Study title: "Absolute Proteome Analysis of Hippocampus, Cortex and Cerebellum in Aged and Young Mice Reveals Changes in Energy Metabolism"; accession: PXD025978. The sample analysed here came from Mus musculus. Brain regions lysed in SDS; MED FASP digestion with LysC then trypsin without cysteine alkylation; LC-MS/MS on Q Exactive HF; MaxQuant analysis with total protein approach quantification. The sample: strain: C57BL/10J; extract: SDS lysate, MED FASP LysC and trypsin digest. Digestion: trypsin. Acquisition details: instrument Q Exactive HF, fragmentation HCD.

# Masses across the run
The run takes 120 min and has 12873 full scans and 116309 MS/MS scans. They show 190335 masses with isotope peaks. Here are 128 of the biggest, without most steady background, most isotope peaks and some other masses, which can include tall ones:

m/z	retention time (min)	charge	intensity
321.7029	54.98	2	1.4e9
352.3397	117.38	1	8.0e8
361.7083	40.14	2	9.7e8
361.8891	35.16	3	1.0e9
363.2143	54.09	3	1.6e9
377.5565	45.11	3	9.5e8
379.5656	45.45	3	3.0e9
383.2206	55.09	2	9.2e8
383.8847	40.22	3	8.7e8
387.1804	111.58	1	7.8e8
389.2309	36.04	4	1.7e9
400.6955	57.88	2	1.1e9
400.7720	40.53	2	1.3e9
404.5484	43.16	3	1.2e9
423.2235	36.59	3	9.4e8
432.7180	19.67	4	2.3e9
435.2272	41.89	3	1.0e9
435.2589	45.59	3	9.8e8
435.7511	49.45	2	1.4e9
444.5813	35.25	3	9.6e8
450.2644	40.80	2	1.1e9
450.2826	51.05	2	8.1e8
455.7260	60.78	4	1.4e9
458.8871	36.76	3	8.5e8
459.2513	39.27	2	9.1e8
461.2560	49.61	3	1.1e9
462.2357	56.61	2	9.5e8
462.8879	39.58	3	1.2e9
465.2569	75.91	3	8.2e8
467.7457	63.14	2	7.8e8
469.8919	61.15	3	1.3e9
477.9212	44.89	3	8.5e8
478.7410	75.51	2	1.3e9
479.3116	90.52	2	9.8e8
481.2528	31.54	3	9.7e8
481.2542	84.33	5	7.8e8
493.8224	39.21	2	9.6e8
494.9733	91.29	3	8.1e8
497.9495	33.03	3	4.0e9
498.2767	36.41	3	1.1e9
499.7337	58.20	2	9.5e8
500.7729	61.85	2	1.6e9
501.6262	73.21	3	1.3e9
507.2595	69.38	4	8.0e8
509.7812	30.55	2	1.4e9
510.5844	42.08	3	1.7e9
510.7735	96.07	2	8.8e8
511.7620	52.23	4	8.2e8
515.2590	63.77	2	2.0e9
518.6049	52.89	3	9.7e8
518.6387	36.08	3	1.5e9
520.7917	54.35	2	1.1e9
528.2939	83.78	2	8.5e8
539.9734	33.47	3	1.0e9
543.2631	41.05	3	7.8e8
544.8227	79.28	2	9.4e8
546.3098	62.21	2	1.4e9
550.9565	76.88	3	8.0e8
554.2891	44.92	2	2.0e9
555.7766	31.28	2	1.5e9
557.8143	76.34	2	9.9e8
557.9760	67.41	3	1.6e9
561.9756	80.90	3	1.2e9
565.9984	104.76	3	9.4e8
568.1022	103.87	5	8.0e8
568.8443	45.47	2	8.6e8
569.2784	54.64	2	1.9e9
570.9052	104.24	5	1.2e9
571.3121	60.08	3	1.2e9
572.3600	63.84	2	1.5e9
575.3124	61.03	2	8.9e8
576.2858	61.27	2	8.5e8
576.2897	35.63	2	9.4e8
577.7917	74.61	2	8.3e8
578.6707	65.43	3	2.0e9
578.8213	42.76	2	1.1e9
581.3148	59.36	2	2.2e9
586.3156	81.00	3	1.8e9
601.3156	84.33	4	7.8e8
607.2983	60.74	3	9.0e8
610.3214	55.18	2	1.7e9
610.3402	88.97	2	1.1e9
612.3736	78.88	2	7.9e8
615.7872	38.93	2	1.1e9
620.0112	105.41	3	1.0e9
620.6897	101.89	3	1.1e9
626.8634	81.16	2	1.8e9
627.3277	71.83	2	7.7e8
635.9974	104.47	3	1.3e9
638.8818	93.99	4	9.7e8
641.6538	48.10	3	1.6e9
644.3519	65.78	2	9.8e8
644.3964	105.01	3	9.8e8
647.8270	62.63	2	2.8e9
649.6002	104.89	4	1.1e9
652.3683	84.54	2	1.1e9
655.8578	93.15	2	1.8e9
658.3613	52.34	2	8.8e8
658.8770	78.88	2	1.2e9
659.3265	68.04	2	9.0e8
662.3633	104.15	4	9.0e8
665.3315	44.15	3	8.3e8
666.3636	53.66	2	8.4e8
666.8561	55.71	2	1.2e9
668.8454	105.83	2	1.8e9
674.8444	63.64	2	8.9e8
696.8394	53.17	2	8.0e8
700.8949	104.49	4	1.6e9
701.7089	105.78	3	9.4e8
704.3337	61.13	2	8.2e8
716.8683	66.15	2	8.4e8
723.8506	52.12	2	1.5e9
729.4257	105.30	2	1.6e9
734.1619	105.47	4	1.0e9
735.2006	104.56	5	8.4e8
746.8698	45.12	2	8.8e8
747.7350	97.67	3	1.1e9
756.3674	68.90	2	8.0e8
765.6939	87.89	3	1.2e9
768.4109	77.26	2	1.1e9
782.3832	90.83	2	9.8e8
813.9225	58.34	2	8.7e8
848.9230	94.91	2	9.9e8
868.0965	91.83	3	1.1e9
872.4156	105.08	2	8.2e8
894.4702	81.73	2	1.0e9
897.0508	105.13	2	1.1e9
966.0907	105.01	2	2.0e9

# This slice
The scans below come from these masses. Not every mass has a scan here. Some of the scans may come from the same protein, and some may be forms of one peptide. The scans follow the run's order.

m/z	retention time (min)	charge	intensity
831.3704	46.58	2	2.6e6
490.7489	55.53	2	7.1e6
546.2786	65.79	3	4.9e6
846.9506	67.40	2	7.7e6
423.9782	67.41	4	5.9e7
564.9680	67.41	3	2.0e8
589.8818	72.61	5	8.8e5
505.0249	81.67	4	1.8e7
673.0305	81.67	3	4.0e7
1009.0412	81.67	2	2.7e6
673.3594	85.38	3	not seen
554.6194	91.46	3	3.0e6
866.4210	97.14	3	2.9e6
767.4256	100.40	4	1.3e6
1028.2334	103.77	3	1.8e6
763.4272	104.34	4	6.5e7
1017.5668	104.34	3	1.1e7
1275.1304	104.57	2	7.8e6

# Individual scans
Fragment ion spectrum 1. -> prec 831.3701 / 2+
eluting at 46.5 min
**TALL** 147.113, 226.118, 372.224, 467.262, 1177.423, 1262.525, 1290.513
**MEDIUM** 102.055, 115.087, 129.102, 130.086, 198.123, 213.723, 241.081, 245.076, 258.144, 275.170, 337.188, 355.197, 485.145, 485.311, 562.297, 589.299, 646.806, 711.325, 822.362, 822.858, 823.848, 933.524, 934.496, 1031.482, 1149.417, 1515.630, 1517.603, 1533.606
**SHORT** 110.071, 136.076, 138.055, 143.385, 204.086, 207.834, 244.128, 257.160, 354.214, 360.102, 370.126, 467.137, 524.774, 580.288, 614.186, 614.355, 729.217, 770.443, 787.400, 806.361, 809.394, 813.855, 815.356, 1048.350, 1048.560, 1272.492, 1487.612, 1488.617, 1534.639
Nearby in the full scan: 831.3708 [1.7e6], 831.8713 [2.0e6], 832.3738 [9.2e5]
Proposed peptides:
1. (pyro)-QEEDEDYRELPQK 99%
From: Zinc finger protein 512 (Znf512, Q69Z99)
Fragment matches: imm(E) at 102.06, y1-18 at 129.10, y1-17 at 130.09, imm(Y) at 136.08, y1 at 147.11, internal PQ-28 at 198.12, internal PQ at 226.12, b2 at 241.08, internal ED at 245.08, y2-18 at 257.16, y2-17 at 258.14, y2 at 275.17, y3-18 at 354.21, y3-17 at 355.20, internal DED at 360.10, b3 at 370.13, y3 at 372.22, b4-18 at 467.14, y7^2 at 467.26, b4 at 485.15, y4 at 485.31, y8^2 at 524.77, internal YREL at 562.30, y9-18^2 at 580.29, y9^2 at 589.30, b5 at 614.19, y5 at 614.36, y10^2 at 646.81, y11^2 at 711.33, b6 at 729.22, y6 at 770.44, prec-18^2 at 822.36, prec-17^2 at 822.86, y7 at 933.52, y8 at 1048.56, b9 at 1177.42, a10 at 1262.53, b10-18 at 1272.49, b10 at 1290.51, b12 at 1515.63

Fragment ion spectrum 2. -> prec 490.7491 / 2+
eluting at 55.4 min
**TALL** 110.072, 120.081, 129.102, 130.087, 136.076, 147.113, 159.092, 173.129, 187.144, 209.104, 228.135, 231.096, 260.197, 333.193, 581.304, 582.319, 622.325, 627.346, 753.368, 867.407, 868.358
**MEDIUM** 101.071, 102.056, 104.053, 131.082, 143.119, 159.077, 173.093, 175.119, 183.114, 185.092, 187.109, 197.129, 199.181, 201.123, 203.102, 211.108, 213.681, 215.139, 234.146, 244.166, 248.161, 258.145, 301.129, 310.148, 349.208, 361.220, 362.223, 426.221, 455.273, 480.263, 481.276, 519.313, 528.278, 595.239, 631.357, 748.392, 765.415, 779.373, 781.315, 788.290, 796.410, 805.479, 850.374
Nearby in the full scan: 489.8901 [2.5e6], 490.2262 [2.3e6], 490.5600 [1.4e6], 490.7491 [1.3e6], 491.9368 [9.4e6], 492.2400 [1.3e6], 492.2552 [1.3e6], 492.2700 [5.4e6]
Proposed peptides:
1. INMCGLTTK 99%
From: Aspartate aminotransferase, cytoplasmic (Got1, P05201)
Fragment matches: imm(M) at 104.05, y1-18 at 129.10, y1-17 at 130.09, y1 at 147.11, b2-17 at 211.11, b2 at 228.14, y2 at 248.16, y3 at 349.21, y5 at 519.31, y6 at 622.33, y7 at 753.37, y8-17 at 850.37, y8 at 867.41

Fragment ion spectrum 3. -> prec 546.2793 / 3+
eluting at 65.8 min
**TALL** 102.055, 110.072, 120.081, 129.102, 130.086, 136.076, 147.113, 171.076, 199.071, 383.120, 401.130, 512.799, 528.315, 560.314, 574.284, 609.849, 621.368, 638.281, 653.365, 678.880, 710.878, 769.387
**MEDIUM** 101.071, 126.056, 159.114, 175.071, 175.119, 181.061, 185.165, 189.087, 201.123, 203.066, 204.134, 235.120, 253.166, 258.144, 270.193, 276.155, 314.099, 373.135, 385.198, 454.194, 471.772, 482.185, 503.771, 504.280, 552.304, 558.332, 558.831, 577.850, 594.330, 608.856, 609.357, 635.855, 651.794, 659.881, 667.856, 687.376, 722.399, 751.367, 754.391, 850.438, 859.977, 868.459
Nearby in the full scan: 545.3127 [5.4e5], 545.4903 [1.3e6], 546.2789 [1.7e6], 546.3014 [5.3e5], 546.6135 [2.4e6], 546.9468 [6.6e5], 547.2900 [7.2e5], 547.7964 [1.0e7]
Proposed peptides:
1. ESDSVLRVLSQM(ox)EK 99%
From: Aspartate aminotransferase, cytoplasmic (Got1, P05201)
Fragment matches: imm(Q) at 101.07, a1 at 102.06, y1-18 at 129.10, y1-17 at 130.09, y1 at 147.11, internal SD-28 at 175.07, a2 at 189.09, b2-18 at 199.07, internal LS at 201.12, internal SD at 203.07, y2-18 at 258.14, internal LR at 270.19, y2 at 276.16, b3-18 at 314.10, b7-18^2 at 385.20, b4-18 at 401.13, y8-64^2 at 471.77, y8^2 at 503.77, y9-64^2 at 528.32, y9^2 at 560.31, y5-64 at 574.28, y10-64^2 at 577.85, y10^2 at 609.85, y11-64^2 at 621.37, y5 at 638.28, y11^2 at 653.37, y12-64^2 at 678.88, y12^2 at 710.88, y13-64^2 at 722.40, y6 at 751.37, y13^2 at 754.39, b7-18 at 769.39, y7 at 850.44, b8-18 at 868.46

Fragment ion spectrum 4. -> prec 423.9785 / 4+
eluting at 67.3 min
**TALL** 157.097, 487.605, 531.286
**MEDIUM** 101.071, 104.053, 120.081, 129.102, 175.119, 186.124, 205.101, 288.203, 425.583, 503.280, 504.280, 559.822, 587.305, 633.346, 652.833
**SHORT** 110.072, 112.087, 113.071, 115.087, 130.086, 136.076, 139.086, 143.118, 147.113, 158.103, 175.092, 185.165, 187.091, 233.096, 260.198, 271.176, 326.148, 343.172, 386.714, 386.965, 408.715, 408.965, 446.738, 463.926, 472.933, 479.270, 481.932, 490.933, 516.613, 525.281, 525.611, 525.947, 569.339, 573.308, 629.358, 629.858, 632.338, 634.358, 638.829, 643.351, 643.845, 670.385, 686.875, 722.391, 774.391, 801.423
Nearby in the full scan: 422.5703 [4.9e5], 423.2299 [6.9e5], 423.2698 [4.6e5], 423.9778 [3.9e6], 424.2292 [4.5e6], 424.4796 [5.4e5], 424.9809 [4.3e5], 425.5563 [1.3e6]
Proposed peptides:
1. TMADRILTMRSELR 99%
From: Aspartate aminotransferase, cytoplasmic (Got1, P05201)
Fragment matches: imm(M) at 104.05, imm(R-17) at 112.09, y1 at 175.12, a2 at 205.10, b2 at 233.10, y2-17 at 271.18, y2 at 288.20, internal ADR at 343.17, y10^3 at 425.58, y7^2 at 446.74, y11^3 at 463.93, y12^3 at 487.61, y8^2 at 503.28, y4 at 504.28, y13^3 at 531.29, y9^2 at 559.82, y10-17^2 at 629.36, y10-17^2 isotope at 629.86, b11^2 at 638.83, y5-17 at 643.35, y11-17^2 at 686.88, y12-17^2 at 722.39, y6-17 at 774.39, b7 at 801.42

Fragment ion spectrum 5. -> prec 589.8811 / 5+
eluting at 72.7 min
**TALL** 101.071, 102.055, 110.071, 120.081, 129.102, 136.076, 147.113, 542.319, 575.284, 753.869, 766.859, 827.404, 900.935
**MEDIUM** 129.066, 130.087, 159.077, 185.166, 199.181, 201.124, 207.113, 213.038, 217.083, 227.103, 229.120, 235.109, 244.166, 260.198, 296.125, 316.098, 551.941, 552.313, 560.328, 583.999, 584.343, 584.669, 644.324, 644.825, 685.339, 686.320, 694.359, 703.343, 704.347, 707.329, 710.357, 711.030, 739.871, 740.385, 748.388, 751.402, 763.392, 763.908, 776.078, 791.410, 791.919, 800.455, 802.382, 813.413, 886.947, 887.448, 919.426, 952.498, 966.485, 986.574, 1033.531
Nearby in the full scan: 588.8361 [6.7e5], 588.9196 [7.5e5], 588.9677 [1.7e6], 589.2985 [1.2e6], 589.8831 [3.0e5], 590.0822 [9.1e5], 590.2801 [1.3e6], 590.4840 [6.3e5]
Proposed peptides:
1. AGLAYHMRSEHGPVFFPESEQPDCLK 90%
From: Zinc finger protein 512 (Znf512, Q69Z99)
Fragment matches: a2 at 101.07, imm(E) at 102.06, imm(H) at 110.07, imm(F) at 120.08, b2 at 129.07, y1-18 at 129.10, y1-17 at 130.09, imm(Y) at 136.08, y1 at 147.11, internal AY-28 at 207.11, internal SE at 217.08, internal PE at 227.10, internal AY at 235.11, y2 at 260.20, internal PDC at 316.10, b15^3 at 551.94, y5 at 575.28, y6-18 at 685.34, y6-17 at 686.32, y6 at 703.34, b13^2 at 704.35, b14^2 at 753.87, b15^2 at 827.40, b16^2 at 900.94, y8 at 919.43

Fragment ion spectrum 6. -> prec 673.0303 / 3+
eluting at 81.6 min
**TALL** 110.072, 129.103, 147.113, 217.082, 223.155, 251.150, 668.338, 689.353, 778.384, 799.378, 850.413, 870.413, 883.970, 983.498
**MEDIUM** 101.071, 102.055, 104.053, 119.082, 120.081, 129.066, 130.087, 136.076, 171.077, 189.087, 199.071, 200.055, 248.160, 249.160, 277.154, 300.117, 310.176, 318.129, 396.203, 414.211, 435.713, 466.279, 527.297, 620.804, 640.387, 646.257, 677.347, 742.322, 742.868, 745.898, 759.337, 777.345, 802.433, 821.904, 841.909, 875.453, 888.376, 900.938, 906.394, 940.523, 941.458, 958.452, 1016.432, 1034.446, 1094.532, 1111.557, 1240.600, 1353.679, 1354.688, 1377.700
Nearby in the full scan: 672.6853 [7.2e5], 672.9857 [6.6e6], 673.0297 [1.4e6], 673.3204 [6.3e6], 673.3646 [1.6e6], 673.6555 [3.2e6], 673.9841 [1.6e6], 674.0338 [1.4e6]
Proposed peptides:
1. HIYLLPSGRINMCGLTTK 90%
From: Aspartate aminotransferase, cytoplasmic (Got1, P05201)
Fragment matches: imm(M) at 104.05, imm(H) at 110.07, y1-18 at 129.10, y1-17 at 130.09, imm(Y) at 136.08, y1 at 147.11, a2 at 223.16, y2 at 248.16, b2 at 251.15, b3-18 at 396.20, b3 at 414.21, b4 at 527.30, b5 at 640.39, y13^2 at 689.35, y14^2 at 745.90, b14^2 at 778.38, y15^2 at 802.43, y16-17^2 at 875.45, y16^2 at 883.97, y17^2 at 940.52, y13 at 1377.70

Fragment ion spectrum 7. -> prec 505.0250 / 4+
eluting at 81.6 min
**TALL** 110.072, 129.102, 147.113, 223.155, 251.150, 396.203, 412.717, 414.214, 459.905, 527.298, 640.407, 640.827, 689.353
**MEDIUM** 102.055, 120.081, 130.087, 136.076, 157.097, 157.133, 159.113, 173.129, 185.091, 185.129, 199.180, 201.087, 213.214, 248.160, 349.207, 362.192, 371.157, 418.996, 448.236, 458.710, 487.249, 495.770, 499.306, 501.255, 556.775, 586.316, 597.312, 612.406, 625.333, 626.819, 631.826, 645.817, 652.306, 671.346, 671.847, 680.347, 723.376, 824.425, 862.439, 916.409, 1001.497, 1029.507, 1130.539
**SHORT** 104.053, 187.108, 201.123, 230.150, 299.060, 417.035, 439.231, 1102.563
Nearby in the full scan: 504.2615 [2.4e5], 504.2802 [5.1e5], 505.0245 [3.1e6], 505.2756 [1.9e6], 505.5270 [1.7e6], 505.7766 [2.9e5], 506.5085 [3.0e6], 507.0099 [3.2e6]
The same neutral mass as scan 6, in a different charge state and at about the same time. Recurring here: that scan's b2, b3, b4, y1, y2 and y13^2.
Proposed peptides:
1. HIYLLPSGRINMCGLTTK 99%
From: Aspartate aminotransferase, cytoplasmic (Got1, P05201)
Fragment matches: imm(M) at 104.05, imm(H) at 110.07, y1-18 at 129.10, y1-17 at 130.09, imm(Y) at 136.08, y1 at 147.11, internal PS-28 at 157.10, internal PS at 185.09, a2 at 223.16, y2-18 at 230.15, y2 at 248.16, b2 at 251.15, y3 at 349.21, b3-18 at 396.20, b3 at 414.21, y13^3 at 459.91, a4 at 499.31, b4 at 527.30, y11^2 at 597.31, y12-18^2 at 631.83, y12^2 at 640.83, y13-18^2 at 680.35, y13^2 at 689.35

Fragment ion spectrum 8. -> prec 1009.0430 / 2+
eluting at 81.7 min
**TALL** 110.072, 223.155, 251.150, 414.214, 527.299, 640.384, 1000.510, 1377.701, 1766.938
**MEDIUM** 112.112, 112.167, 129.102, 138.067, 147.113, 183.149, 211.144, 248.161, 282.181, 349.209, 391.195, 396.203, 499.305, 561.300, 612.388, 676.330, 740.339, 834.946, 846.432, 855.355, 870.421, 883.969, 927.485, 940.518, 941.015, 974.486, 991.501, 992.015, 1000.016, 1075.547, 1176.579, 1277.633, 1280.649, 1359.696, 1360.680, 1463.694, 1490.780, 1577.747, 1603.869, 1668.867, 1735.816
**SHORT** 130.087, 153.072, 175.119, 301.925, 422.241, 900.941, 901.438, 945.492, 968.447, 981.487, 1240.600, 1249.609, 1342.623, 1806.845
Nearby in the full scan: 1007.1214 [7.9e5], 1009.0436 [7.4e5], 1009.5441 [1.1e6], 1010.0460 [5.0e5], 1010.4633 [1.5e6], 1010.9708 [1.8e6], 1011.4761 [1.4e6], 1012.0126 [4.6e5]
Same neutral mass as scan 7, in a different charge state and at about the same time. Recurring here: scan 7's b2, b3, b4, y1, y2 and y3.
Proposed peptides:
1. HIYLLPSGRINMCGLTTK 99%
From: Aspartate aminotransferase, cytoplasmic (Got1, P05201)
Fragment matches: imm(H) at 110.07, y1-18 at 129.10, y1-17 at 130.09, y1 at 147.11, internal LP-28 at 183.15, internal LP at 211.14, a2 at 223.16, y2 at 248.16, b2 at 251.15, y3 at 349.21, b3-18 at 396.20, b3 at 414.21, a4 at 499.31, b4 at 527.30, a5 at 612.39, b5 at 640.38, b15^2 at 834.95, y16^2 at 883.97, y17^2 at 940.52, y17^2 isotope at 941.02, y11-17 at 1176.58, y12 at 1280.65, y13-18 at 1359.70, y13-17 at 1360.68, y13 at 1377.70, y14 at 1490.78, y15 at 1603.87, b15 at 1668.87, y16 at 1766.94

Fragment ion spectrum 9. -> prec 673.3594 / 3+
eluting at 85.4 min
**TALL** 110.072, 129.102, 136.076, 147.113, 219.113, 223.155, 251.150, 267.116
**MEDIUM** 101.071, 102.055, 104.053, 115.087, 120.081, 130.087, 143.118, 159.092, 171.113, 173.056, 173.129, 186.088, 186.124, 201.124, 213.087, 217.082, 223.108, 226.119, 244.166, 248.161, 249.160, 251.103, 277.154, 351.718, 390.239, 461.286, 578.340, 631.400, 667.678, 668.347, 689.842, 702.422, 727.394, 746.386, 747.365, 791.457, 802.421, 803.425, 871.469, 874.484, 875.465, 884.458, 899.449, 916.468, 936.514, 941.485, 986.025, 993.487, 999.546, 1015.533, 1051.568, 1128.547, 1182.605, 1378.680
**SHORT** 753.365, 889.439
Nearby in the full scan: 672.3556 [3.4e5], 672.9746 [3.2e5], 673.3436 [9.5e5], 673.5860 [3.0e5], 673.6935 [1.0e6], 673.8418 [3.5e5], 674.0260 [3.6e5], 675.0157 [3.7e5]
Relative to scan 8, the neutral mass is about 0.98 Da heavier. The peaks in common include scan 8's b2, y1 and y2. Shifted by that mass, divided by the ion's charge: that scan's y13 to 1378.68, y16^2 to 884.46.
Proposed peptides:
1. HIYLLPSGRIN(deam)MCGLTTK 75%
From: Aspartate aminotransferase, cytoplasmic (Got1, P05201), if the peptide is right
Fragment matches: imm(M) at 104.05, imm(H) at 110.07, y1-18 at 129.10, y1-17 at 130.09, imm(Y) at 136.08, internal GL-28 at 143.12, y1 at 147.11, internal GL at 171.11, a2 at 223.16, y2 at 248.16, internal IY-28 at 249.16, b2 at 251.15, internal IY at 277.15, internal IYL at 390.24, prec-17^3 at 667.68, y13^2 at 689.84, y14^2 at 746.39, y7 at 753.37, y16-18^2 at 875.47, y16^2 at 884.46, y13 at 1378.68

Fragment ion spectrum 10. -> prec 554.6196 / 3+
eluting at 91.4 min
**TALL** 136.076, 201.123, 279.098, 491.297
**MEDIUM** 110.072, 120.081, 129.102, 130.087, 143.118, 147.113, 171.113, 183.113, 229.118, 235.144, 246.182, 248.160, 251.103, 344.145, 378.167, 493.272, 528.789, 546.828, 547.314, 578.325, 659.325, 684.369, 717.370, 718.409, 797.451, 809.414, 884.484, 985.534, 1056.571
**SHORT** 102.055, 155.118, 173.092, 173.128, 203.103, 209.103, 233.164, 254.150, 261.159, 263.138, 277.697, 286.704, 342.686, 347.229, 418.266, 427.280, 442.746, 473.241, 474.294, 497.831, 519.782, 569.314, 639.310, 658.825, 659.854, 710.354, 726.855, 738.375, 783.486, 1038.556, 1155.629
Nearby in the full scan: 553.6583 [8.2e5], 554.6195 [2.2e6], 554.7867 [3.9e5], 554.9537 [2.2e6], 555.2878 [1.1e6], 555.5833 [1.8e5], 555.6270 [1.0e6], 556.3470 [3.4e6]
Proposed peptides:
1. N(deam)LDYVATSIHEAVTK 98%
From: Aspartate aminotransferase, cytoplasmic (Got1, P05201)
Fragment matches: imm(E) at 102.06, imm(H) at 110.07, y1-18 at 129.10, y1-17 at 130.09, imm(Y) at 136.08, internal VA-28 at 143.12, y1 at 147.11, internal VA at 171.11, internal AT at 173.09, a2 at 201.12, b2 at 229.12, internal YV-28 at 235.14, y2 at 248.16, internal DY-28 at 251.10, internal YV at 263.14, internal DY at 279.10, y6^2 at 342.69, b3 at 344.15, y3 at 347.23, internal DYV at 378.17, y4 at 418.27, y8^2 at 442.75, y9^2 at 493.27, y10-18^2 at 519.78, y10^2 at 528.79, y5 at 547.31, y11-18^2 at 569.31, y11^2 at 578.33, y12^2 at 659.85, y6 at 684.37, y13^2 at 717.37, y7 at 797.45, y8 at 884.48, y9 at 985.53, y10-18 at 1038.56, y10 at 1056.57, y11 at 1155.63

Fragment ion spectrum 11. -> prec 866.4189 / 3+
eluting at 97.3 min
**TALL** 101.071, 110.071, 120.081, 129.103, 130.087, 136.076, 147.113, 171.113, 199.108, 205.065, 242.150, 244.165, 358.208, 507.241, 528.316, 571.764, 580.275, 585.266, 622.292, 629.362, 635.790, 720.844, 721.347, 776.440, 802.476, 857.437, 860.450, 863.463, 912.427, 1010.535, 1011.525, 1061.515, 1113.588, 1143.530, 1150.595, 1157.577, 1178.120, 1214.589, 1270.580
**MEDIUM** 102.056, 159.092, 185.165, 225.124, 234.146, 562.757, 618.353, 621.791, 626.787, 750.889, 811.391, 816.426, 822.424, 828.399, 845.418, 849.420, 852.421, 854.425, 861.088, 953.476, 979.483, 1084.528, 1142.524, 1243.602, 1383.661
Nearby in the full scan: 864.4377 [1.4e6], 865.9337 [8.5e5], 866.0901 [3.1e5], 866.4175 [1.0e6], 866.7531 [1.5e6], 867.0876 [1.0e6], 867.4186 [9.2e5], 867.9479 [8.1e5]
Proposed peptides:
1. TPGTW(diox)SHITEQIGM(ox)FSFTGLNPK 80%
From: Aspartate aminotransferase, cytoplasmic (Got1, P05201), if the peptide is right
Fragment matches: imm(Q) at 101.07, imm(E) at 102.06, imm(H) at 110.07, imm(F) at 120.08, y1-18 at 129.10, y1-17 at 130.09, y1 at 147.11, imm(W) at 159.09, a2 at 171.11, b2 at 199.11, internal GM(ox) at 205.07, internal QI at 242.15, y2 at 244.17, y3 at 358.21, b9^2 at 507.24, y5 at 528.32, b10-18^2 at 562.76, b10^2 at 571.76, b11-18^2 at 626.79, y6 at 629.36, b11^2 at 635.79, b13^2 at 720.84, b13^2 isotope at 721.35, y7 at 776.44, y8 at 863.46, b8 at 912.43, y9 at 1010.54, b10 at 1142.52, y11-64 at 1150.60, y10 at 1157.58, y11 at 1214.59, b11 at 1270.58, b12 at 1383.66

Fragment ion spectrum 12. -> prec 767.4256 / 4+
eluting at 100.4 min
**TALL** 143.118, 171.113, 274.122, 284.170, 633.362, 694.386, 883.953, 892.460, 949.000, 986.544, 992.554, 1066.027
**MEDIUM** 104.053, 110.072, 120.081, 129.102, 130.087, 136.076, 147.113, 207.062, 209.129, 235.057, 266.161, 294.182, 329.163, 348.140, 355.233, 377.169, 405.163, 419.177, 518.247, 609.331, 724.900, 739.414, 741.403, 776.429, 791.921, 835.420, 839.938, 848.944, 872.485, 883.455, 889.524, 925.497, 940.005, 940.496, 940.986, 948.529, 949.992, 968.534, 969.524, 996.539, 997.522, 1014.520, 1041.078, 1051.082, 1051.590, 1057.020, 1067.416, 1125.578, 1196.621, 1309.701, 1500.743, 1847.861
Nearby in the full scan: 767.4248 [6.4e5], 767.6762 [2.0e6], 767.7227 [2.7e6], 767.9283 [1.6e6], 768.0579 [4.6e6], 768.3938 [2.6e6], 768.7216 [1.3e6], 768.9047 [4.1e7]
Proposed peptides:
1. IVRITW(ox)SNPPAQGARIVAATLSDPELFK 35%
From: Aspartate aminotransferase, cytoplasmic (Got1, P05201), if the peptide is right
Fragment matches: imm(F) at 120.08, y1-18 at 129.10, y1-17 at 130.09, y1 at 147.11, y2 at 294.18, internal IVAA at 355.23, y5 at 633.36, y20^3 at 694.39, y7 at 835.42, b8-18 at 968.53, b8-17 at 969.52, b8 at 986.54, y19^2 at 992.55, y20^2 at 1041.08, b20-18^2 at 1051.08, b20-17^2 at 1051.59

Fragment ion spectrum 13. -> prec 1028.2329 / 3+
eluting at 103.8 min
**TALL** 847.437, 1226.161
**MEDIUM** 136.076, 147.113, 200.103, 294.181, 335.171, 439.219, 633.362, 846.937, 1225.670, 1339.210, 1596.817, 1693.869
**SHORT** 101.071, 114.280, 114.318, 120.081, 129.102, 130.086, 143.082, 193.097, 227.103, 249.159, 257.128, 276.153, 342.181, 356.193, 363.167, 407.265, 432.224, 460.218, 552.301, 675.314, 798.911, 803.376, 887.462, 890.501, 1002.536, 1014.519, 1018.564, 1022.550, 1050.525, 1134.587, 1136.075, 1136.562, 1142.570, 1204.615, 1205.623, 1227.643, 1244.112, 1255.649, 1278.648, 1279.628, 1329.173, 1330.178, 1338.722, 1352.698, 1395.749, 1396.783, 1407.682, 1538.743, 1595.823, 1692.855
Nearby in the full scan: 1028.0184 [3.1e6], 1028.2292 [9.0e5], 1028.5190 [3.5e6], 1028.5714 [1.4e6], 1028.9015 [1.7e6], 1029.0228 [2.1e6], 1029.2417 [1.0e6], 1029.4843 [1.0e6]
Proposed peptides:
1. IVRITW(diox)SNPPAQGARIVAATLSDPELFK 35%
From: Aspartate aminotransferase, cytoplasmic (Got1, P05201), if the peptide is right
Fragment matches: imm(Q) at 101.07, imm(F) at 120.08, y1-18 at 129.10, y1-17 at 130.09, y1 at 147.11, y2 at 294.18, y3 at 407.27, y5 at 633.36, b8 at 1002.54, prec-17^3 at 1022.55, b23^2 at 1225.67, b25-17^2 at 1330.18, b25^2 at 1338.72, b12 at 1395.75

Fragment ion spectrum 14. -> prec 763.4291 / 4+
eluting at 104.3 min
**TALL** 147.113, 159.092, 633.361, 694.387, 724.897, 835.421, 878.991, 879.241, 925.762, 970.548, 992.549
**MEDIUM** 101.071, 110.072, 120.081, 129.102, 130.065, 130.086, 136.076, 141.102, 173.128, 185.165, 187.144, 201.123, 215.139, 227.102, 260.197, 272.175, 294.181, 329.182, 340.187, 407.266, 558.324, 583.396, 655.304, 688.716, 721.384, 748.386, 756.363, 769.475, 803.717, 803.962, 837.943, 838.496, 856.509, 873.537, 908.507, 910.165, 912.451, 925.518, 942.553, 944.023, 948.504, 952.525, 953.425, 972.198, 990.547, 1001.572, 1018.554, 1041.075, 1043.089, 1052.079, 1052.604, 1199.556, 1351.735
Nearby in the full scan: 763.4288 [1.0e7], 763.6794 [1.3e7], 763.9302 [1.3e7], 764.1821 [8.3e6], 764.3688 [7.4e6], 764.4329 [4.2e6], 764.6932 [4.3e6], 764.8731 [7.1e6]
Proposed peptides:
1. IVRITWSNPPAQGARIVAATLSDPELFK 99%
From: Aspartate aminotransferase, cytoplasmic (Got1, P05201)
Fragment matches: imm(Q) at 101.07, imm(F) at 120.08, y1-18 at 129.10, y1-17 at 130.09, y1 at 147.11, imm(W) at 159.09, internal LS-28 at 173.13, a2 at 185.17, internal IT-28 at 187.14, internal LS at 201.12, internal IT at 215.14, internal PE at 227.10, y2 at 294.18, internal PEL at 340.19, y3 at 407.27, b5 at 583.40, y5 at 633.36, y20^3 at 694.39, y6 at 748.39, b6 at 769.48, y7 at 835.42, b7-18 at 838.50, b7 at 856.51, y17^2 at 908.51, a8 at 942.55, y18^2 at 944.02, y8 at 948.50, b8 at 970.55, y19^2 at 992.55, b19^2 at 1001.57, y20^2 at 1041.08, b20-18^2 at 1043.09

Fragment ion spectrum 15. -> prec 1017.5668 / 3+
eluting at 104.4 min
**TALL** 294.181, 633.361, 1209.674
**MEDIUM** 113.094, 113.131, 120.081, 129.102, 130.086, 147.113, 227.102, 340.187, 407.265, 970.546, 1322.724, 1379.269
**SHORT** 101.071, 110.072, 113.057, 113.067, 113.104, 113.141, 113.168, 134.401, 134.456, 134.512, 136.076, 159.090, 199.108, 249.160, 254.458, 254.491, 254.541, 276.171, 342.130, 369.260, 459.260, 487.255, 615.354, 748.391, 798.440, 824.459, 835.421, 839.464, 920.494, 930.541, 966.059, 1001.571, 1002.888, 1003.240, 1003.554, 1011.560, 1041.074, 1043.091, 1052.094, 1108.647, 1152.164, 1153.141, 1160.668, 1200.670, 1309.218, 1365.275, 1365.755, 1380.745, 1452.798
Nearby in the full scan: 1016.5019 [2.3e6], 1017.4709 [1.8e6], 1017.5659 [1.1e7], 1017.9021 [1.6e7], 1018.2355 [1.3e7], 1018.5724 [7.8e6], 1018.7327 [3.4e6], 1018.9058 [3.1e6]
Same neutral mass as scan 14, in a different charge state and at about the same time. Recurring here: that scan's b19^2, y1, y2, y3, y5, y6, y7 and y20^2.
Proposed peptides:
1. IVRITWSNPPAQGARIVAATLSDPELFK 90%
From: Aspartate aminotransferase, cytoplasmic (Got1, P05201)
Fragment matches: imm(Q) at 101.07, imm(F) at 120.08, y1-18 at 129.10, y1-17 at 130.09, y1 at 147.11, imm(W) at 159.09, internal PE-28 at 199.11, internal PE at 227.10, y2-18 at 276.17, y2 at 294.18, internal PEL at 340.19, internal DPE at 342.13, b3 at 369.26, y3 at 407.27, internal PELF at 487.26, y5-18 at 615.35, y5 at 633.36, y6 at 748.39, b15^2 at 824.46, y7 at 835.42, b7-17 at 839.46, b17^2 at 930.54, b18^2 at 966.06, b8 at 970.55, b19^2 at 1001.57, prec-18^3 at 1011.56, y20^2 at 1041.07, b20-18^2 at 1043.09, b20^2 at 1052.09, b21^2 at 1108.65, b22^2 at 1152.16, b23-18^2 at 1200.67, b23^2 at 1209.67, b25^2 at 1322.72, b26^2 at 1379.27, b27^2 at 1452.80

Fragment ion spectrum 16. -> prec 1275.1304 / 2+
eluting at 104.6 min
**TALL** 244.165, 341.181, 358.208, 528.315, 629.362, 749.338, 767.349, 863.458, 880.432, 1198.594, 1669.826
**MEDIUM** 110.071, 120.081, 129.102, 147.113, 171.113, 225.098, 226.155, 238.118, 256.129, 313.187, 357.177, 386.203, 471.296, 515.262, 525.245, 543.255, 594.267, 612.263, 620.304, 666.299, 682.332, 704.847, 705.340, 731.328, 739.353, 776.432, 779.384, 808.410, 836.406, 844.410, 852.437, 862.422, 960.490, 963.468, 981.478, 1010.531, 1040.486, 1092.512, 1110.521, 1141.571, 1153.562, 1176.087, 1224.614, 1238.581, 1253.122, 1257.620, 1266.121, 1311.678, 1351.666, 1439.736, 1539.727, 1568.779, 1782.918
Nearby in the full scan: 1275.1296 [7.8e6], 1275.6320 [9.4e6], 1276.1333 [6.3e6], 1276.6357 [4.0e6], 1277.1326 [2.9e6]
Proposed peptides:
1. TPGTWSHITEQIGMFSFTGLNPK 99%
From: Aspartate aminotransferase, cytoplasmic (Got1, P05201)
Fragment matches: imm(H) at 110.07, imm(F) at 120.08, y1-18 at 129.10, y1 at 147.11, a2 at 171.11, internal SH at 225.10, y2-18 at 226.16, b3-18 at 238.12, y2 at 244.17, b3 at 256.13, y3-17 at 341.18, b4 at 357.18, y3 at 358.21, internal TGLN at 386.20, y4 at 471.30, a5 at 515.26, b5-18 at 525.25, y5 at 528.32, b5 at 543.26, y6 at 629.36, internal PGTWSH at 666.30, b13^2 at 704.85, a7 at 739.35, b7-18 at 749.34, b7 at 767.35, y7 at 776.43, a8 at 852.44, b8-18 at 862.42, y8 at 863.46, b8 at 880.43, y17^2 at 960.49, b9-18 at 963.47, b9 at 981.48, y9 at 1010.53, b10-18 at 1092.51, b10 at 1110.52, y10 at 1141.57, y21^2 at 1176.09, y11 at 1198.59, y22^2 at 1224.61, b11 at 1238.58, prec-18^2 at 1266.12, y12 at 1311.68, b12 at 1351.67, y13 at 1439.74, b14 at 1539.73, y14 at 1568.78, y15 at 1669.83, y16 at 1782.92

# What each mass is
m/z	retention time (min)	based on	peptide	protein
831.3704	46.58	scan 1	(pyro)-QEEDEDYRELPQK	Znf512
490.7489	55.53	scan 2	INMCGLTTK	Got1
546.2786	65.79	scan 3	ESDSVLRVLSQM(ox)EK	Got1
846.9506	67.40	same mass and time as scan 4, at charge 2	TMADRILTMRSELR	Got1
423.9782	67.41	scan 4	TMADRILTMRSELR	Got1
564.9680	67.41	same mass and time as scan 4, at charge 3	TMADRILTMRSELR	Got1
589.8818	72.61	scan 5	AGLAYHMRSEHGPVFFPESEQPDCLK	Znf512
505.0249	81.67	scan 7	HIYLLPSGRINMCGLTTK	Got1
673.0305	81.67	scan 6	HIYLLPSGRINMCGLTTK	Got1
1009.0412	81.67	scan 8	HIYLLPSGRINMCGLTTK	Got1
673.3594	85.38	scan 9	HIYLLPSGRIN(deam)MCGLTTK (uncertain)	Got1, if the peptide is right
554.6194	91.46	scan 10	N(deam)LDYVATSIHEAVTK	Got1
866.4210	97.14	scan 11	TPGTW(diox)SHITEQIGM(ox)FSFTGLNPK (uncertain)	Got1, if the peptide is right
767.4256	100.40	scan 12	IVRITW(ox)SNPPAQGARIVAATLSDPELFK (only a guess)	Got1, if the peptide is right
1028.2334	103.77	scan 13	IVRITW(diox)SNPPAQGARIVAATLSDPELFK (only a guess)	Got1, if the peptide is right
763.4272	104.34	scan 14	IVRITWSNPPAQGARIVAATLSDPELFK	Got1
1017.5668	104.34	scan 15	IVRITWSNPPAQGARIVAATLSDPELFK	Got1
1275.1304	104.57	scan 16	TPGTWSHITEQIGMFSFTGLNPK	Got1

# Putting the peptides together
- Scans 1 and 5: 2 peptides of Zinc finger protein 512 (Znf512, Q69Z99). These scans cover residues 110-122 and 303-328 of its 562 residues.
- Scans 2, 3, 4, 6, 7, 8, 10, 14, 15 and 16: 7 peptides of Aspartate aminotransferase, cytoplasmic (Got1, P05201). These scans cover residues 277-318, 326-339, 347-369 and 379-411 of its 413 residues. Scans 9, 11, 12 and 13 may belong here too.